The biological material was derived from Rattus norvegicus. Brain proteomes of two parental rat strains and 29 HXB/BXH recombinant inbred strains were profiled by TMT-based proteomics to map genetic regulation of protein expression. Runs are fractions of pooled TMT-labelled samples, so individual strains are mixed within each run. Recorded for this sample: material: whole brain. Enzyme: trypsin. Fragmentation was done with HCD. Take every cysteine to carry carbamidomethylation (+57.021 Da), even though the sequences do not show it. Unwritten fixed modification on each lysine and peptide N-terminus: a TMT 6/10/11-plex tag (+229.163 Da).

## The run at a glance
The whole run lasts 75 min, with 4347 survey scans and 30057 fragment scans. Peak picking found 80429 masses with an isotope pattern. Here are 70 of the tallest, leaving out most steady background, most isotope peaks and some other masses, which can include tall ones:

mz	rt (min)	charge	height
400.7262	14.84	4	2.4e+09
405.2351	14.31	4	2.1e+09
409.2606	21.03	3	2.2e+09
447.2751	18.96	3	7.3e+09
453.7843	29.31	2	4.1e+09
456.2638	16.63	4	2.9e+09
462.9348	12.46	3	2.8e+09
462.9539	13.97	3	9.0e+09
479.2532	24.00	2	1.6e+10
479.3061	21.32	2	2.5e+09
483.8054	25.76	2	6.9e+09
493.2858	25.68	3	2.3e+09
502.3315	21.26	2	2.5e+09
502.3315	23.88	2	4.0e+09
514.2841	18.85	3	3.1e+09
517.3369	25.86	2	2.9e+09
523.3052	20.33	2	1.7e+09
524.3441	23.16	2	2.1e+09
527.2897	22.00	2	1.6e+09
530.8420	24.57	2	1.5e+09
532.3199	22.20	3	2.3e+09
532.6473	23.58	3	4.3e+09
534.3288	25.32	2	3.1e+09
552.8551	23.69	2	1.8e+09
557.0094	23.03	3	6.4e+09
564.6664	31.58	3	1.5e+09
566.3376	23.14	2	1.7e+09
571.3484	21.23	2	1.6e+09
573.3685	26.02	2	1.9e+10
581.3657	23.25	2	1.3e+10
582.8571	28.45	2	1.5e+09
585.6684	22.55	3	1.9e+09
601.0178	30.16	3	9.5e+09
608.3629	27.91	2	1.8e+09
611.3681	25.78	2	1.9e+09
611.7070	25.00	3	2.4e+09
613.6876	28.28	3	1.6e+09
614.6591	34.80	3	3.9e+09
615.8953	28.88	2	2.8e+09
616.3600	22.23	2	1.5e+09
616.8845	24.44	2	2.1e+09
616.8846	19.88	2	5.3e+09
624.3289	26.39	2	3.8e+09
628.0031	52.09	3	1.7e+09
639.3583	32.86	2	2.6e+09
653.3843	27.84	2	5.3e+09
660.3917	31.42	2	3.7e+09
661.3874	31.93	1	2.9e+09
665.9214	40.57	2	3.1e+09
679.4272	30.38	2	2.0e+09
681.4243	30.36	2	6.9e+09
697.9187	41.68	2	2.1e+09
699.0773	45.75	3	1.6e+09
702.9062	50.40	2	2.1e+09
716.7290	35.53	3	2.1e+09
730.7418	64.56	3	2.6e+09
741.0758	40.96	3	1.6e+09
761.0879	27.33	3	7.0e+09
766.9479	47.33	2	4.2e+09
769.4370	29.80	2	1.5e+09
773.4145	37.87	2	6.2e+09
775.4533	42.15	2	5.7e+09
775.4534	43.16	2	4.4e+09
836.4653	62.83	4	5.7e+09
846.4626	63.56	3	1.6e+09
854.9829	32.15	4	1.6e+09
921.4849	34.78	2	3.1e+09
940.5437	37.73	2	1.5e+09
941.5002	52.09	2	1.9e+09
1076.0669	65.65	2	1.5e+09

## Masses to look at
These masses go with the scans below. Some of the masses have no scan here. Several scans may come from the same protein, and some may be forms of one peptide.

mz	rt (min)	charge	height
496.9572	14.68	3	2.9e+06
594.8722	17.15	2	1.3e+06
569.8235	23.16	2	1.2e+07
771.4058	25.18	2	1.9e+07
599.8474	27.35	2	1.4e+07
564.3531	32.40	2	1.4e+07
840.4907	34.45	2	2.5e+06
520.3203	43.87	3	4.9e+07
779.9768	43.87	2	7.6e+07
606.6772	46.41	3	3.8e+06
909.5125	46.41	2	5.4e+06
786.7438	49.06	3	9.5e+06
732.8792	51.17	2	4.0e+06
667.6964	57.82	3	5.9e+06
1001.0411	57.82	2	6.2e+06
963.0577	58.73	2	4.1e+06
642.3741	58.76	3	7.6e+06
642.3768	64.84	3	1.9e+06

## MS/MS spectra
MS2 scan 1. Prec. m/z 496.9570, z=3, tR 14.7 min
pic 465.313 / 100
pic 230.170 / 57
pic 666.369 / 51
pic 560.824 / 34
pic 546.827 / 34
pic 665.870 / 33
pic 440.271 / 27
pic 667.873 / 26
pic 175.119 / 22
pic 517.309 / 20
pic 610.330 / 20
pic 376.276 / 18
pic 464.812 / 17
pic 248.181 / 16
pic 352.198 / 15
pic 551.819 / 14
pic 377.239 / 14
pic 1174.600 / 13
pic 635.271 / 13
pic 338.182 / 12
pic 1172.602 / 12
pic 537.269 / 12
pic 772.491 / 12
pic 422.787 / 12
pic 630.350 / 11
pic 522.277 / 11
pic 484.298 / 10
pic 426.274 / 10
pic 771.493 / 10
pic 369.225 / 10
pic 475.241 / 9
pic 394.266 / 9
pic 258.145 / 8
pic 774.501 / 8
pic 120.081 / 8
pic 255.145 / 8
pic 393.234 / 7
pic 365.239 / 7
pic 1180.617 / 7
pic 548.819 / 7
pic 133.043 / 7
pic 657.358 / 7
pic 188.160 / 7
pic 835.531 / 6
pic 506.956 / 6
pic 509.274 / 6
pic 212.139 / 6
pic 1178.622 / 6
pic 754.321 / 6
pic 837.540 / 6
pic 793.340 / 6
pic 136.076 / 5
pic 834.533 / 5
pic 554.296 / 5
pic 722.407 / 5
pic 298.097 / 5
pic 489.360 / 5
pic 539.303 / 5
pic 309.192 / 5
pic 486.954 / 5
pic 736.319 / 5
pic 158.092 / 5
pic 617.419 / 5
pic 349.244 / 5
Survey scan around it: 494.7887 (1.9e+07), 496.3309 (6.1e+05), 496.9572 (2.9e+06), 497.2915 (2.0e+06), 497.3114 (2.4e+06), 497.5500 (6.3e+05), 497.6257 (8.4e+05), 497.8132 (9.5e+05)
Match: YEKPGSPPR
Assignment confidence: firm, 99%
Fragment annotation:
- 175.119: y1
- 369.225: y3
- 610.330: y6
- 484.298: y7++
- 548.819: y8++
- 393.234: b1
- 522.277: b2
- 440.271: b3++
- 517.309: b5++
- 560.824: b6++
- 158.092: y1-NH3
- 255.145: y2-NH3
- 352.198: y3-NH3
- 551.819: b6-H2O++
- 365.239: a1
- 136.076: immonium Y
- 230.170: whole tag
Probably co-isolated: FCCGTCHYR (3+), giving y2 338.182, y3 475.241, b2 537.269, y4 635.271, y5 736.319, b4 754.321, y6 793.340

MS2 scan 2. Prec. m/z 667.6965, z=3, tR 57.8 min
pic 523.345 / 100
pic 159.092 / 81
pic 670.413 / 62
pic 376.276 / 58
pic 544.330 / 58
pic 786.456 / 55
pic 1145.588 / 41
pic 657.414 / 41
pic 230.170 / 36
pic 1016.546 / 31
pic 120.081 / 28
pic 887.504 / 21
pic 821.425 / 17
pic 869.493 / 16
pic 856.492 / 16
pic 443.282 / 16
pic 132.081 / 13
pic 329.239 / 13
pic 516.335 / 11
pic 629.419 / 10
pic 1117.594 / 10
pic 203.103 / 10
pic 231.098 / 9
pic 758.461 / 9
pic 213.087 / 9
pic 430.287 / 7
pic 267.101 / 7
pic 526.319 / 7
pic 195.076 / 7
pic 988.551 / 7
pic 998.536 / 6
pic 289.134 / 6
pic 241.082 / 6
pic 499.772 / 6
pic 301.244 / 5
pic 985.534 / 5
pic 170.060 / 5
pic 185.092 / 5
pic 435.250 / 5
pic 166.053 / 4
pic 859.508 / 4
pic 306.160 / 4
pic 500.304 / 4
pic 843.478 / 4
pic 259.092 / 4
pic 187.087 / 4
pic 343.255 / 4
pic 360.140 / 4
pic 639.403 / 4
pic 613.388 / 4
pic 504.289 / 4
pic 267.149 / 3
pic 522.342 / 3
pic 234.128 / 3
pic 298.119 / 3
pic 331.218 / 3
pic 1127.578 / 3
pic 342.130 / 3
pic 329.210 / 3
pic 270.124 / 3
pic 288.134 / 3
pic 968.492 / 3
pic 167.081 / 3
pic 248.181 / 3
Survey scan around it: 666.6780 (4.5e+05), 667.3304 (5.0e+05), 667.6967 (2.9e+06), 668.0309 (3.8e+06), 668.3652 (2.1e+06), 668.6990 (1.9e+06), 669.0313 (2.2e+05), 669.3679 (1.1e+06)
Match: VNTLETEEWFFK
Assignment confidence: firm, 99%
Fragment annotation:
- 376.276: y1
- 523.345: y2
- 670.413: y3
- 856.492: y4
- 985.534: y5
- 329.239: b1
- 443.282: b2
- 544.330: b3
- 657.414: b4
- 786.456: b5
- 887.504: b6
- 1016.546: b7
- 1145.588: b8
- 526.319: b3-H2O
- 639.403: b4-H2O
- 869.493: b6-H2O
- 998.536: b7-H2O
- 1127.578: b8-H2O
- 301.244: a1
- 516.335: a3
- 629.419: a4
- 758.461: a5
- 859.508: a6
- 988.551: a7
- 1117.594: a8
- 203.103: internal ET-CO
- 213.087: internal ET-H2O
- 231.098: internal ET
- 241.082: internal EE-H2O
- 259.092: internal EE
- 342.130: internal ETE-H2O
- 360.140: internal ETE
- 120.081: immonium F
- 159.092: immonium W
- 230.170: whole tag

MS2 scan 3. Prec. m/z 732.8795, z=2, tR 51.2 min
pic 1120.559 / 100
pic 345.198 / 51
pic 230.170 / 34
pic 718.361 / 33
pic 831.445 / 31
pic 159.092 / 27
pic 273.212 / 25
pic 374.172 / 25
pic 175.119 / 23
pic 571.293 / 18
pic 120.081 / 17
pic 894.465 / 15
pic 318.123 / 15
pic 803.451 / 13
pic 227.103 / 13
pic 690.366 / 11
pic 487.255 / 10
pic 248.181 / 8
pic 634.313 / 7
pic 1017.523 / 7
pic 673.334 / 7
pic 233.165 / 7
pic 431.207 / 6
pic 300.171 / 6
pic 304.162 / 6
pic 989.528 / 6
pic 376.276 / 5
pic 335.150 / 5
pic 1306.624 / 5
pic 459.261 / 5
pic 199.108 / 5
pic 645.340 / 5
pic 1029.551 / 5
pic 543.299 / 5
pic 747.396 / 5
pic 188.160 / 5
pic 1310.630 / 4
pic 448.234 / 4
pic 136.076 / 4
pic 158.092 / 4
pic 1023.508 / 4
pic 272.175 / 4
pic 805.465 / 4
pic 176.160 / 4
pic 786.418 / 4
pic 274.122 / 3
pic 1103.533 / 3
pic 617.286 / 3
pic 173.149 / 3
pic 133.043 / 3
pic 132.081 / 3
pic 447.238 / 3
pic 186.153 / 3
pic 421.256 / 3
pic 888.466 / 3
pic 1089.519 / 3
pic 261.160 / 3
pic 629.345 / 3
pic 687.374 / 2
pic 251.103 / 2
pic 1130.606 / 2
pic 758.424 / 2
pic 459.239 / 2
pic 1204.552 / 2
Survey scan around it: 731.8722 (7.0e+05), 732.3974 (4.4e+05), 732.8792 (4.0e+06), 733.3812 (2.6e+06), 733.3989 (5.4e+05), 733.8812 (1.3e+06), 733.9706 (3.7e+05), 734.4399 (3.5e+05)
Match: DPEFLWLCR
Assignment confidence: firm, 99%
Fragment annotation:
- 175.119: y1
- 335.150: y2
- 448.234: y3
- 634.313: y4
- 747.396: y5
- 894.465: y6
- 1023.508: y7
- 1120.559: y8
- 345.198: b1
- 571.293: b3
- 718.361: b4
- 831.445: b5
- 1017.523: b6
- 1130.606: b7
- 158.092: y1-NH3
- 318.123: y2-NH3
- 431.207: y3-NH3
- 617.286: y4-NH3
- 1103.533: y8-NH3
- 543.299: a3
- 690.366: a4
- 803.451: a5
- 989.528: a6
- 199.108: internal PE-CO
- 227.103: internal PE
- 233.165: internal FL-CO
- 261.160: internal FL
- 272.175: internal LW-CO
- 274.122: internal LC
- 300.171: internal LW
- 374.172: internal PEF
- 447.238: internal FLW
- 487.255: internal PEFL
- 673.334: internal PEFLW
- 786.418: internal PEFLWL
- 120.081: immonium F
- 133.043: immonium C(cam)
- 159.092: immonium W
- 230.170: whole tag

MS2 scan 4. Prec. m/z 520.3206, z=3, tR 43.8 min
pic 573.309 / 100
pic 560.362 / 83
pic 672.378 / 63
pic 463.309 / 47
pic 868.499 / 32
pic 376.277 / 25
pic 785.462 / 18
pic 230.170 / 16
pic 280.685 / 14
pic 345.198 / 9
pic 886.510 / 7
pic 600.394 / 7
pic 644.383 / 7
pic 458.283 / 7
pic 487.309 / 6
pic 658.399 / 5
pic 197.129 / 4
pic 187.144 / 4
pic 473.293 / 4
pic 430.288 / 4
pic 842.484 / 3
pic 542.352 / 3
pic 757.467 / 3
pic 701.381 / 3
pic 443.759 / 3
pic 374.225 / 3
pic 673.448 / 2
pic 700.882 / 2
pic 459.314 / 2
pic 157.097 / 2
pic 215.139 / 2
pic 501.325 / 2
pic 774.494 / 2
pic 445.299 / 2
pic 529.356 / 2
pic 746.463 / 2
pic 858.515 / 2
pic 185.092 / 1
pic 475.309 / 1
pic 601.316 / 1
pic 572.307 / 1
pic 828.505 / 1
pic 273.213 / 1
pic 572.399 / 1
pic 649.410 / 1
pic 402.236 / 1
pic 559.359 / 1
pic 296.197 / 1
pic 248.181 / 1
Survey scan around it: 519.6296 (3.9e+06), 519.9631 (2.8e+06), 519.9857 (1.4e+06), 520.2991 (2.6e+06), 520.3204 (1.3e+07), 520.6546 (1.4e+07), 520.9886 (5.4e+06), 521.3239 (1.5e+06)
Match: DLDVITIPSK
Assignment confidence: firm, 99%
Fragment annotation:
- 376.277: y1
- 463.309: y2
- 560.362: y3
- 280.685: y3++
- 673.448: y4
- 774.494: y5
- 345.198: b1
- 458.283: b2
- 573.309: b3
- 672.378: b4
- 785.462: b5
- 886.510: b6
- 445.299: y2-H2O
- 542.352: y3-H2O
- 757.467: y5-NH3
- 868.499: b6-H2O
- 430.288: a2
- 644.383: a4
- 858.515: a6
- 157.097: internal PS-CO
- 185.092: internal PS
- 187.144: internal IT-CO
- 197.129: internal IT-H2O
- 215.139: internal IT
- 230.170: whole tag

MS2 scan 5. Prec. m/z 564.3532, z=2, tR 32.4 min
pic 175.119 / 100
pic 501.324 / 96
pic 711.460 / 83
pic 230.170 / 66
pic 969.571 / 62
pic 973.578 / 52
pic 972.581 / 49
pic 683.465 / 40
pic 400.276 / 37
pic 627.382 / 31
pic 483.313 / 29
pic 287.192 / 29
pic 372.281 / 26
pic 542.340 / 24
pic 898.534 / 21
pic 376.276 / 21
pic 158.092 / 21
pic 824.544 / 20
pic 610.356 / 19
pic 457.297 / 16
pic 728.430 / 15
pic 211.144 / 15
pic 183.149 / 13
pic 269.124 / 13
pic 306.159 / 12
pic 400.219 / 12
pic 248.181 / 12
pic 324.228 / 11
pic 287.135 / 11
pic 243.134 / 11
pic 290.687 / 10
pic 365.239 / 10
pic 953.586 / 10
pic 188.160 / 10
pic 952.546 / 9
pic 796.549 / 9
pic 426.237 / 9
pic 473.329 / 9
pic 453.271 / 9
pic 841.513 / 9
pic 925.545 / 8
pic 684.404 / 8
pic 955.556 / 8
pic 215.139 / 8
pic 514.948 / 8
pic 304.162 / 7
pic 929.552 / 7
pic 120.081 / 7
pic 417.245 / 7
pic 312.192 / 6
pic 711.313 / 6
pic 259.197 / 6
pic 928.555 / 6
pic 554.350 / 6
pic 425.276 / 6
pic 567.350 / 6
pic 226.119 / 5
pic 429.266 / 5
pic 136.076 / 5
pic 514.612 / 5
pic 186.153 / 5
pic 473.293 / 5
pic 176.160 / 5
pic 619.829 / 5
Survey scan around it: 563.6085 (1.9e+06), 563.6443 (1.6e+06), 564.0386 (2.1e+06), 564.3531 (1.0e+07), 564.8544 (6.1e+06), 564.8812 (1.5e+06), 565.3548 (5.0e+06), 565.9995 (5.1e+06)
Match: GITPLLER
Assignment confidence: firm, 99%
Fragment annotation:
- 175.119: y1
- 304.162: y2
- 417.245: y3
- 627.382: y5
- 728.430: y6
- 841.513: y7
- 287.192: b1
- 400.276: b2
- 501.324: b3
- 711.460: b5
- 824.544: b6
- 953.586: b7
- 158.092: y1-NH3
- 287.135: y2-NH3
- 400.219: y3-NH3
- 610.356: y5-NH3
- 483.313: b3-H2O
- 259.197: a1
- 372.281: a2
- 473.329: a3
- 683.465: a5
- 796.549: a6
- 183.149: internal PL-CO
- 211.144: internal PL
- 215.139: internal IT
- 243.134: internal LE
- 312.192: internal ITP
- 324.228: internal PLL
- 425.276: internal ITPL
- 453.271: internal PLLE
- 230.170: whole tag

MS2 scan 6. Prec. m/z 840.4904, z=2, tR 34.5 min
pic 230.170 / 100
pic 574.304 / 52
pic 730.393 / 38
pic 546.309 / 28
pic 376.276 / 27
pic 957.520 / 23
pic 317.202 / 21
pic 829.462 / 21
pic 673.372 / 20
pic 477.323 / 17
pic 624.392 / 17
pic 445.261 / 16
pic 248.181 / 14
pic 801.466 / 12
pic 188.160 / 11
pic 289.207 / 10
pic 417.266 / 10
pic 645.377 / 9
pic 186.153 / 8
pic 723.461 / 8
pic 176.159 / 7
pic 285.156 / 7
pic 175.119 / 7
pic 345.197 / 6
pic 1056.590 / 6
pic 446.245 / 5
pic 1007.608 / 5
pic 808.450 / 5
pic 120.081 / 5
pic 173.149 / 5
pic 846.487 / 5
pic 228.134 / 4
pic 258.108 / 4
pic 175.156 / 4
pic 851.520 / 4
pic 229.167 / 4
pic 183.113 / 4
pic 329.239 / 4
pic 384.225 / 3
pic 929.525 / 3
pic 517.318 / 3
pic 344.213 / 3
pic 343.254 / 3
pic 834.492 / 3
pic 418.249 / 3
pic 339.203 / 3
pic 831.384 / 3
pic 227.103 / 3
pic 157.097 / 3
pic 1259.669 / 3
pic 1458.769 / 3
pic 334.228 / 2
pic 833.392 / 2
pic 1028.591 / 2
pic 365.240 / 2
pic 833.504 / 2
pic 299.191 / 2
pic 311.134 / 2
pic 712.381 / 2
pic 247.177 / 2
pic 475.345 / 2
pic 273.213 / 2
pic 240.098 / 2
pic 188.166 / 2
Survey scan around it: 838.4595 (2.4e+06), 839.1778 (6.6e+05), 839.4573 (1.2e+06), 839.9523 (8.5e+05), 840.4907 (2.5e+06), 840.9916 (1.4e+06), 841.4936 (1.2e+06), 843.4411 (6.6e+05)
Match: SQEVGVQVFTK
Assignment confidence: firm, 99%
Fragment annotation:
- 376.276: y1
- 477.323: y2
- 624.392: y3
- 723.461: y4
- 851.520: y5
- 1007.608: y7
- 317.202: b1
- 445.261: b2
- 574.304: b3
- 673.372: b4
- 730.393: b5
- 829.462: b6
- 957.520: b7
- 1056.590: b8
- 833.504: y5-H2O
- 834.492: y5-NH3
- 712.381: b5-H2O
- 289.207: a1
- 417.266: a2
- 546.309: a3
- 645.377: a4
- 801.466: a6
- 929.525: a7
- 1028.591: a8
- 157.097: internal VG
- 228.134: internal VQ
- 240.098: internal QE-H2O
- 258.108: internal QE
- 285.156: internal GVQ
- 384.225: internal VGVQ
- 120.081: immonium F
- 230.170: whole tag

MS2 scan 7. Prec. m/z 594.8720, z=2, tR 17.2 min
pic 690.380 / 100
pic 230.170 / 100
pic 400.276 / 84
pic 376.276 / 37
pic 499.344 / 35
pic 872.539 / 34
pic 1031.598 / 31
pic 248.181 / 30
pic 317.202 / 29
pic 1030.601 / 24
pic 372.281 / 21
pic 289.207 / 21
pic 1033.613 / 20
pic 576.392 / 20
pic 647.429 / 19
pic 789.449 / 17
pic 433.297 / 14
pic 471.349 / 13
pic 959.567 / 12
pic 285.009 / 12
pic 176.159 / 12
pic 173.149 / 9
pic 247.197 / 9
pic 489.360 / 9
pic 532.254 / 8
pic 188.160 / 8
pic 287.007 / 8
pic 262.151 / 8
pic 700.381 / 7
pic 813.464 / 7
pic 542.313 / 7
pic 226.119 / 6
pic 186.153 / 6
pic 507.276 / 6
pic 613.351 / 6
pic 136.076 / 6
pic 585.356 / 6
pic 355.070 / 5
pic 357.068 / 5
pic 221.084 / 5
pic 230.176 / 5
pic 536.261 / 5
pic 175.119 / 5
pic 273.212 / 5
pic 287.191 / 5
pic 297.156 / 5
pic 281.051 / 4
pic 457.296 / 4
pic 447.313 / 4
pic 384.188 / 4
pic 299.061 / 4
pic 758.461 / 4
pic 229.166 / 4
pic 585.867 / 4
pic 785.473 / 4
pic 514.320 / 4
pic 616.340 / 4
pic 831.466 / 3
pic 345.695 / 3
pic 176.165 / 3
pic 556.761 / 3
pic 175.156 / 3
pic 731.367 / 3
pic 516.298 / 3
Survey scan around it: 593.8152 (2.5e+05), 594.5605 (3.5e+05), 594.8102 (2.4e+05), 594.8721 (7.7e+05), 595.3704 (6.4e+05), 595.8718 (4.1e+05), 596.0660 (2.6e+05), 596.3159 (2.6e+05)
Match: SPQASIK
Assignment confidence: tentative, 45%
Other candidates: SPQASLK, tentative, 45%
Fragment annotation, assuming the first:
- 376.276: y1
- 489.360: y2
- 576.392: y3
- 647.429: y4
- 872.539: y6
- 317.202: b1
- 542.313: b3
- 613.351: b4
- 700.381: b5
- 813.464: b6
- 471.349: y2-H2O
- 758.461: y5-NH3
- 289.207: a1
- 514.320: a3
- 585.356: a4
- 785.473: a6
- 585.867: prec-H2O++
- 297.156: internal PQA
- 384.188: internal PQAS
- 230.170: whole tag

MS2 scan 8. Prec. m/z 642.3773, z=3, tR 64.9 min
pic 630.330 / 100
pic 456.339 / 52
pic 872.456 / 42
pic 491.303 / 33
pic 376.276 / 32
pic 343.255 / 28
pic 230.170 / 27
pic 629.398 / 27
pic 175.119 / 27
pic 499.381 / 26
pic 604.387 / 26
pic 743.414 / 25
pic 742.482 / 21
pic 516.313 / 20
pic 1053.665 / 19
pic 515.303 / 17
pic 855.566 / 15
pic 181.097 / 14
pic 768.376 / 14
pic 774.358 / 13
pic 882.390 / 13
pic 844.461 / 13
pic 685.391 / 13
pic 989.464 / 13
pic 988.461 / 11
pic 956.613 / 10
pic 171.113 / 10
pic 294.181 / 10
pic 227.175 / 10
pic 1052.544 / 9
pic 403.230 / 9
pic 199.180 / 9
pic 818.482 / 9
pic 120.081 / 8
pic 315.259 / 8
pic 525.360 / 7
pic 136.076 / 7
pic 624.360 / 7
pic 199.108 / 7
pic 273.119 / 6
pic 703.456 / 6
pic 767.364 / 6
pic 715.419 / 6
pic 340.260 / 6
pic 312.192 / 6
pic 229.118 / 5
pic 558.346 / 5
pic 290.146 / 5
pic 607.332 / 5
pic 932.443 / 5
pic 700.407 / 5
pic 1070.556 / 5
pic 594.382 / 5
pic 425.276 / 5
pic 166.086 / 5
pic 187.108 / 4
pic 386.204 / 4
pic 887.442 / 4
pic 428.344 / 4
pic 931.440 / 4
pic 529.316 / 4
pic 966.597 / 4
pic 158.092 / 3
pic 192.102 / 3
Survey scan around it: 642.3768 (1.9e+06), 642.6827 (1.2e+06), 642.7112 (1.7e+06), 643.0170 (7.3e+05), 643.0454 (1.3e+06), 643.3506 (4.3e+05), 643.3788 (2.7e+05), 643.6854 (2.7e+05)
Match: LGDDLEPTLLLLLDR
Assignment confidence: firm, 99%
Fragment annotation:
- 175.119: y1
- 290.146: y2
- 403.230: y3
- 516.313: y4
- 629.398: y5
- 742.482: y6
- 855.566: y7
- 956.613: y8
- 1053.665: y9
- 343.255: b1
- 515.303: b3
- 630.330: b4
- 743.414: b5
- 872.456: b6
- 1070.556: b8
- 158.092: y1-NH3
- 273.119: y2-NH3
- 386.204: y3-NH3
- 1052.544: b8-H2O
- 315.259: a1
- 715.419: a5
- 844.461: a6
- 171.113: internal PT-CO
- 181.097: internal PT-H2O
- 199.108: internal PT
- 199.180: internal LL-CO
- 227.175: internal LL
- 229.118: internal DL
- 294.181: internal PTL-H2O
- 312.192: internal PTL
- 340.260: internal LLL
- 425.276: internal PTLL
- 230.170: whole tag

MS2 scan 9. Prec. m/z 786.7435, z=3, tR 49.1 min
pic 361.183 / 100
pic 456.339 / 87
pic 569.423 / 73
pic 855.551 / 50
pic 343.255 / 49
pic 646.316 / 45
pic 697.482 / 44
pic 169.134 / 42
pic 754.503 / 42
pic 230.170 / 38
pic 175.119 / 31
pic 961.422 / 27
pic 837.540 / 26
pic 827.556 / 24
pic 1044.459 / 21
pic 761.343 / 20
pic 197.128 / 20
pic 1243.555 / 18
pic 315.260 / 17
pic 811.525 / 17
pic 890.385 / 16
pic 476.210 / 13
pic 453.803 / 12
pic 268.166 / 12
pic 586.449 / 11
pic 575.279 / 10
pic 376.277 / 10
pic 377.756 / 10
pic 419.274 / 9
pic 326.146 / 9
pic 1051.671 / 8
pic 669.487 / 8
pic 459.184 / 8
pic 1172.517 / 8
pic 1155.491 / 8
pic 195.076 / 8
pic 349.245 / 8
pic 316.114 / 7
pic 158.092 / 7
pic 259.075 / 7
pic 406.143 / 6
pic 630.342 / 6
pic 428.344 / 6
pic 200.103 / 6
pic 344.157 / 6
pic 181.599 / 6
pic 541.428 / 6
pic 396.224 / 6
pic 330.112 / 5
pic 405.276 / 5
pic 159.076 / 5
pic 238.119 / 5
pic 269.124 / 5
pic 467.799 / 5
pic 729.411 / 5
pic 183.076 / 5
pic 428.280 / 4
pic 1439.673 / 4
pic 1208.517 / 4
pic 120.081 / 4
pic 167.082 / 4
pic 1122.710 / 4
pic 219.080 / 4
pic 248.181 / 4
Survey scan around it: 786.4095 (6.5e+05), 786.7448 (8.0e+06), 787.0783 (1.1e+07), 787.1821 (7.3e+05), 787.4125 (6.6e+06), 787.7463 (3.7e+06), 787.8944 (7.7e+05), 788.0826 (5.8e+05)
Match: ILLQGTPVAQM(+15.99)AEDAVDGER
Assignment confidence: firm, 99%
Fragment annotation:
- 175.119: y1
- 361.183: y3
- 476.210: y4
- 575.279: y5
- 646.316: y6
- 761.343: y7
- 890.385: y8
- 961.422: y9
- 343.255: b1
- 456.339: b2
- 569.423: b3
- 697.482: b4
- 754.503: b5
- 855.551: b6
- 1051.671: b8
- 1122.710: b9
- 158.092: y1-NH3
- 344.157: y3-NH3
- 459.184: y4-NH3
- 1044.459: y10-CH4SO
- 1172.517: y11-CH4SO
- 1243.555: y12-CH4SO
- 1439.673: y14-CH4SO
- 837.540: b6-H2O
- 315.260: a1
- 428.344: a2
- 541.428: a3
- 669.487: a4
- 827.556: a6
- 159.076: internal GT
- 169.134: internal PV-CO
- 197.128: internal PV
- 200.103: internal AQ
- 219.080: internal M(+15.99)A
- 268.166: internal PVA
- 316.114: internal AED
- 396.224: internal PVAQ
- 230.170: whole tag

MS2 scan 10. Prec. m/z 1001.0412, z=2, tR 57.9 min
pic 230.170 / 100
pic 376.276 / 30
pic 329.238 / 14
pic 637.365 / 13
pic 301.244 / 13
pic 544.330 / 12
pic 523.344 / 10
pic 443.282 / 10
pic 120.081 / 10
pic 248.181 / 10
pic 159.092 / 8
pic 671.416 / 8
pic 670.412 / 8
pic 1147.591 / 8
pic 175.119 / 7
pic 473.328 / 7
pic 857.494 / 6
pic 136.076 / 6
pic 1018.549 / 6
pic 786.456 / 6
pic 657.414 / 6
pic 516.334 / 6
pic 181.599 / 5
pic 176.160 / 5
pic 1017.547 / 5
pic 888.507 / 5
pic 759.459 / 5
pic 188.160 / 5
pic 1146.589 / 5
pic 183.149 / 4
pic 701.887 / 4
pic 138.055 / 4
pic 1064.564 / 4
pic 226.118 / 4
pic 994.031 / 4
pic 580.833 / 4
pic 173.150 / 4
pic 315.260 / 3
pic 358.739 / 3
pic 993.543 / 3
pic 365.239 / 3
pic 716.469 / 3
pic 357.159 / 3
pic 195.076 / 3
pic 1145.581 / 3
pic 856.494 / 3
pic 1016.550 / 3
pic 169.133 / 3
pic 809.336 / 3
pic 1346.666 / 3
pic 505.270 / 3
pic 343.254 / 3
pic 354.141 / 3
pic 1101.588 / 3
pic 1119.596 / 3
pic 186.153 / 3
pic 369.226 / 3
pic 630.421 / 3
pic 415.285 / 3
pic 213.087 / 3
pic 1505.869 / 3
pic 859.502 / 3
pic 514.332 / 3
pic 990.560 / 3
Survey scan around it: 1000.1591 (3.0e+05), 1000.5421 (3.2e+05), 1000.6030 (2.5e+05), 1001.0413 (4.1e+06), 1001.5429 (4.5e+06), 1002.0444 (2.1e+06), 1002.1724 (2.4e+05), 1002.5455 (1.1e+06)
Same neutral mass as scan 2, at another charge and at about the same time. The peaks in common include that scan's b4, b5, b7, b8, y1, y2, y3 and y4.
Match: VNTLETEEWFFK
Assignment confidence: firm, 99%
Fragment annotation:
- 376.276: y1
- 523.344: y2
- 670.412: y3
- 856.494: y4
- 329.238: b1
- 443.282: b2
- 544.330: b3
- 657.414: b4
- 786.456: b5
- 1016.550: b7
- 1145.581: b8
- 301.244: a1
- 415.285: a2
- 516.334: a3
- 120.081: immonium F
- 159.092: immonium W
- 230.170: whole tag

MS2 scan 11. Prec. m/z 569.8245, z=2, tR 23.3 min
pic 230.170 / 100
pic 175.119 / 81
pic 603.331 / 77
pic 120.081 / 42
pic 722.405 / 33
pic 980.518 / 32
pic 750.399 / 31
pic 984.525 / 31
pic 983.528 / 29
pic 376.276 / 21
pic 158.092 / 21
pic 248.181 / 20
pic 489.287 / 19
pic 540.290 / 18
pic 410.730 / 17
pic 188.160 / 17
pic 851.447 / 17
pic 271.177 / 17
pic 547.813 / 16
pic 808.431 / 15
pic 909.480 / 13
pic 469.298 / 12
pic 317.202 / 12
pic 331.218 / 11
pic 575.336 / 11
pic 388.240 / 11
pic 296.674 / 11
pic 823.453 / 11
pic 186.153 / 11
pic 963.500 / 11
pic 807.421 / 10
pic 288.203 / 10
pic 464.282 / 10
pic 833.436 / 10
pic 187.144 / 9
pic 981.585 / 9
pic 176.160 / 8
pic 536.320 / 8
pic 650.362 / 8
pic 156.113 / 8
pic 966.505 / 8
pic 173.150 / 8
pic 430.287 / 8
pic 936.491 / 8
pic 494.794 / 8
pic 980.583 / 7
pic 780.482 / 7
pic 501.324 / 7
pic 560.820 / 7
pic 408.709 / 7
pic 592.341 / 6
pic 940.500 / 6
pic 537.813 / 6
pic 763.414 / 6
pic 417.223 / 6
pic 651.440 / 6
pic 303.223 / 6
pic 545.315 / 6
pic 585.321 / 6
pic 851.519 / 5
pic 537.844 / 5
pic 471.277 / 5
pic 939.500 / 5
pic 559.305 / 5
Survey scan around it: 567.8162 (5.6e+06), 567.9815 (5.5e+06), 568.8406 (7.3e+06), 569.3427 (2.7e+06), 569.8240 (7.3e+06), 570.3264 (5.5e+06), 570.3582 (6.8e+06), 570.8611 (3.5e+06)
Match: TGTNFTLR
Assignment confidence: firm, 99%
Fragment annotation:
- 175.119: y1
- 288.203: y2
- 536.320: y4
- 650.362: y5
- 808.431: y7
- 331.218: b1
- 388.240: b2
- 489.287: b3
- 603.331: b4
- 750.399: b5
- 851.447: b6
- 158.092: y1-NH3
- 271.177: y2-NH3
- 471.277: b3-H2O
- 585.321: b4-H2O
- 833.436: b6-H2O
- 303.223: a1
- 575.336: a4
- 722.405: a5
- 823.453: a6
- 560.820: prec-H2O++
- 120.081: immonium F
- 230.170: whole tag

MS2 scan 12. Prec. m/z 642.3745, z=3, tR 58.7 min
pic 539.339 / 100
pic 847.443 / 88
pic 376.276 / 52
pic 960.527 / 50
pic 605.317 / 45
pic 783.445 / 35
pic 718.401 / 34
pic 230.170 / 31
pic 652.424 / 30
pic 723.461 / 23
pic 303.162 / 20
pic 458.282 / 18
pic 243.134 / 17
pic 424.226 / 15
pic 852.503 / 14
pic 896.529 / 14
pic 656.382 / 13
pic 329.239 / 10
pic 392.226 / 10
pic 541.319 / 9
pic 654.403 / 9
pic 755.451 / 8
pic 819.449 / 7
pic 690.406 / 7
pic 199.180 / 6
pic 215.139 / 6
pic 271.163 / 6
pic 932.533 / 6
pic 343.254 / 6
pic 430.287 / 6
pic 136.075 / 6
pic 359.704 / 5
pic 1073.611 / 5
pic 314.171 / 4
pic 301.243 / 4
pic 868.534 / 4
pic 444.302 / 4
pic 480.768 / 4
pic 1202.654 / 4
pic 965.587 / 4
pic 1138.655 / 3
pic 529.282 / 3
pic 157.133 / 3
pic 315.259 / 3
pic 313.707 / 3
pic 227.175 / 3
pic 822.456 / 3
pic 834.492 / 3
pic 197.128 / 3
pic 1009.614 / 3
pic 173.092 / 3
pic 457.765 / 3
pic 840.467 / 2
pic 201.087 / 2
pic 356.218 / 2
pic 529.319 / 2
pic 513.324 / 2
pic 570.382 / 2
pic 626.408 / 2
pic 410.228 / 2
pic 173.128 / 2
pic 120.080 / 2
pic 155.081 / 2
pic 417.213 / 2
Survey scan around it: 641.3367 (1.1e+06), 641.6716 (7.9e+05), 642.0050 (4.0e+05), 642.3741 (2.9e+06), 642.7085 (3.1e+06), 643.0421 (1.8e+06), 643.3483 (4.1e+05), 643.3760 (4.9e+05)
Match: VEM(+15.99)LEIIEAIYK
Assignment confidence: firm, 99%
Fragment annotation:
- 376.276: y1
- 539.339: y2
- 652.424: y3
- 723.461: y4
- 852.503: y5
- 965.587: y6
- 329.239: b1
- 458.282: b2
- 605.317: b3
- 718.401: b4
- 847.443: b5
- 960.527: b6
- 1073.611: b7
- 1202.654: b8
- 834.492: y5-H2O
- 541.319: b3-CH4SO
- 654.403: b4-CH4SO
- 783.445: b5-CH4SO
- 896.529: b6-CH4SO
- 1009.614: b7-CH4SO
- 1138.655: b8-CH4SO
- 301.243: a1
- 430.287: a2
- 690.406: a4
- 819.449: a5
- 932.533: a6
- 173.092: internal EA-CO
- 199.180: internal II-CO
- 201.087: internal EA
- 215.139: internal LE-CO
- 227.175: internal II
- 243.134: internal LE
- 314.171: internal IEA
- 356.218: internal LEI
- 136.075: immonium Y
- 230.170: whole tag

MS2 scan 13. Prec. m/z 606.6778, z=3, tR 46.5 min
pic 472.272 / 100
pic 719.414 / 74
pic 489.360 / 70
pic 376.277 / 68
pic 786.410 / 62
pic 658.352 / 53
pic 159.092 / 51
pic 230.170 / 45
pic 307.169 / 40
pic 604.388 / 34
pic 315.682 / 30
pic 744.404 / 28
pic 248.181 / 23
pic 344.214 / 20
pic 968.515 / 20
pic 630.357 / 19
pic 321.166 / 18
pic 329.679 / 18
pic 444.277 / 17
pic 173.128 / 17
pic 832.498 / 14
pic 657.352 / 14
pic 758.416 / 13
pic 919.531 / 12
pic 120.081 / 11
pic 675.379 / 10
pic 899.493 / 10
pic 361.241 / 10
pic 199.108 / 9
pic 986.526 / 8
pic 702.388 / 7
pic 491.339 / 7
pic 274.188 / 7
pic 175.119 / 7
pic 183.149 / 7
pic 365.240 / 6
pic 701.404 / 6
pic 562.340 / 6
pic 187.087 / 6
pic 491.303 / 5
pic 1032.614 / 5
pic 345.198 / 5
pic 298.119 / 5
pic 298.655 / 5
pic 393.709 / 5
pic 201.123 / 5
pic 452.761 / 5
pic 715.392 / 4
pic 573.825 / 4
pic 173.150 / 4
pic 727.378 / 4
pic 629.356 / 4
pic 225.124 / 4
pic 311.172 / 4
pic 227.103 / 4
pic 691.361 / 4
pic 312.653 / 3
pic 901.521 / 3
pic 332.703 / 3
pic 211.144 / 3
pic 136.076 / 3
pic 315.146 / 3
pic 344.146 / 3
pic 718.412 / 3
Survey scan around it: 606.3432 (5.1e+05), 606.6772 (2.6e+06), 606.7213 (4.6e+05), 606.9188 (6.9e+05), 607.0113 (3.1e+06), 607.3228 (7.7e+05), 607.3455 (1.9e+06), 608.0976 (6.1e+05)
Match: NQWQLSLDDLK
Assignment confidence: firm, 99%
Fragment annotation:
- 376.277: y1
- 489.360: y2
- 604.388: y3
- 719.414: y4
- 832.498: y5
- 919.531: y6
- 1032.614: y7
- 344.214: b1
- 472.272: b2
- 658.352: b3
- 786.410: b4
- 899.493: b5
- 986.526: b6
- 701.404: y4-H2O
- 702.388: y4-NH3
- 901.521: y6-H2O
- 968.515: b6-H2O
- 444.277: a2
- 630.357: a3
- 758.416: a4
- 173.128: internal LS-CO
- 201.123: internal LS
- 315.146: internal QW
- 344.146: internal LDD
- 159.092: immonium W
- 230.170: whole tag

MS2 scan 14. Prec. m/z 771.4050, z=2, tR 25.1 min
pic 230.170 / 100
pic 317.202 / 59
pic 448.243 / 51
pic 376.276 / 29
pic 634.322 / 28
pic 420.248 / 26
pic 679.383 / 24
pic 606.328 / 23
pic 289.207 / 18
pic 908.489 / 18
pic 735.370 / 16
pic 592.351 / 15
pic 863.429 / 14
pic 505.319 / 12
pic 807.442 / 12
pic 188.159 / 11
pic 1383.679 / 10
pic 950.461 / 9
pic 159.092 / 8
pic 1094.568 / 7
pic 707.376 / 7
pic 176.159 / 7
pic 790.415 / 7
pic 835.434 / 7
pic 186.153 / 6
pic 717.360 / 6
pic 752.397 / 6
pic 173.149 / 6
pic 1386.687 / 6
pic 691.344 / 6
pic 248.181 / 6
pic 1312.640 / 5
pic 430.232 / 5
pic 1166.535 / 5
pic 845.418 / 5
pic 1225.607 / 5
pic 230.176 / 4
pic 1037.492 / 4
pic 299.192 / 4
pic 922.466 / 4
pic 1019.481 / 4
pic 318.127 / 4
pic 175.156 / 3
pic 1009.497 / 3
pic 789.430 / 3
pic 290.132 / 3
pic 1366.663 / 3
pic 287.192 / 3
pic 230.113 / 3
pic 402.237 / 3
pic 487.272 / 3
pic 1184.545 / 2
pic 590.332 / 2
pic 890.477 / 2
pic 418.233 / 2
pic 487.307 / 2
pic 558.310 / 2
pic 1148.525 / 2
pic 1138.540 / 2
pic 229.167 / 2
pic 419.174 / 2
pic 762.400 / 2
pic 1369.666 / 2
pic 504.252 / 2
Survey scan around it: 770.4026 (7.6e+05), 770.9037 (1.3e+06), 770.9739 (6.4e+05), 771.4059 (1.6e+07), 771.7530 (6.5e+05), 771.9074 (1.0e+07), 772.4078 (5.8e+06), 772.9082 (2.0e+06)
Match: SMWTQSSEK
Assignment confidence: firm, 99%
Fragment annotation:
- 376.276: y1
- 505.319: y2
- 592.351: y3
- 679.383: y4
- 807.442: y5
- 908.489: y6
- 1094.568: y7
- 1225.607: y8
- 317.202: b1
- 448.243: b2
- 634.322: b3
- 735.370: b4
- 863.429: b5
- 950.461: b6
- 1037.492: b7
- 1166.535: b8
- 487.307: y2-H2O
- 789.430: y5-H2O
- 790.415: y5-NH3
- 890.477: y6-H2O
- 430.232: b2-H2O
- 717.360: b4-H2O
- 845.418: b5-H2O
- 1019.481: b7-H2O
- 1148.525: b8-H2O
- 289.207: a1
- 420.248: a2
- 606.328: a3
- 707.376: a4
- 835.434: a5
- 922.466: a6
- 1009.497: a7
- 1138.540: a8
- 762.400: prec-H2O++
- 230.113: internal TQ
- 290.132: internal MW-CO
- 318.127: internal MW
- 419.174: internal MWT
- 159.092: immonium W
- 230.170: whole tag

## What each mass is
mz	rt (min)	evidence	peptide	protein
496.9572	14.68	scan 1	YEKPGSPPR	Fn1
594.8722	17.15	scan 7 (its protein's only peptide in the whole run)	SPQASIK (I or L uncertain)	Nsd3 (rests on one peptide)
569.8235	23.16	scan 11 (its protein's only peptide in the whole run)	TGTNFTLR	Tenm4 (rests on one peptide)
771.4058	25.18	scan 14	SMWTQSSEK	Apool
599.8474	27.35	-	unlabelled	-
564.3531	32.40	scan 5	GITPLLER	Prpf8
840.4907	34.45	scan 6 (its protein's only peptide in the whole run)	SQEVGVQVFTK	Tgfbrap1 (rests on one peptide)
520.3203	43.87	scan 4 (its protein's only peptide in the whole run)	DLDVITIPSK	Kif2a (rests on one peptide)
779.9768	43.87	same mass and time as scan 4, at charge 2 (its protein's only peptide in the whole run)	DLDVITIPSK	Kif2a (rests on one peptide)
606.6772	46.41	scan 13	NQWQLSLDDLK	Cnp
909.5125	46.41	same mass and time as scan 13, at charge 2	NQWQLSLDDLK	Cnp
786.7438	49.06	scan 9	ILLQGTPVAQM(+15.99)AEDAVDGER	C3
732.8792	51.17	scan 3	DPEFLWLCR	Inpp5b
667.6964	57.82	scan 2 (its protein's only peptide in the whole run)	VNTLETEEWFFK	Lyn (rests on one peptide)
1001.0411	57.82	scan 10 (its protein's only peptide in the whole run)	VNTLETEEWFFK	Lyn (rests on one peptide)
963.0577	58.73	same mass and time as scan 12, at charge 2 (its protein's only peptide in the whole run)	VEM(+15.99)LEIIEAIYK	Vsnl1 (rests on one peptide)
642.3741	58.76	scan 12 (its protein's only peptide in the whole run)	VEM(+15.99)LEIIEAIYK	Vsnl1 (rests on one peptide)
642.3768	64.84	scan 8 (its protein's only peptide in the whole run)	LGDDLEPTLLLLLDR	Cand2 (rests on one peptide)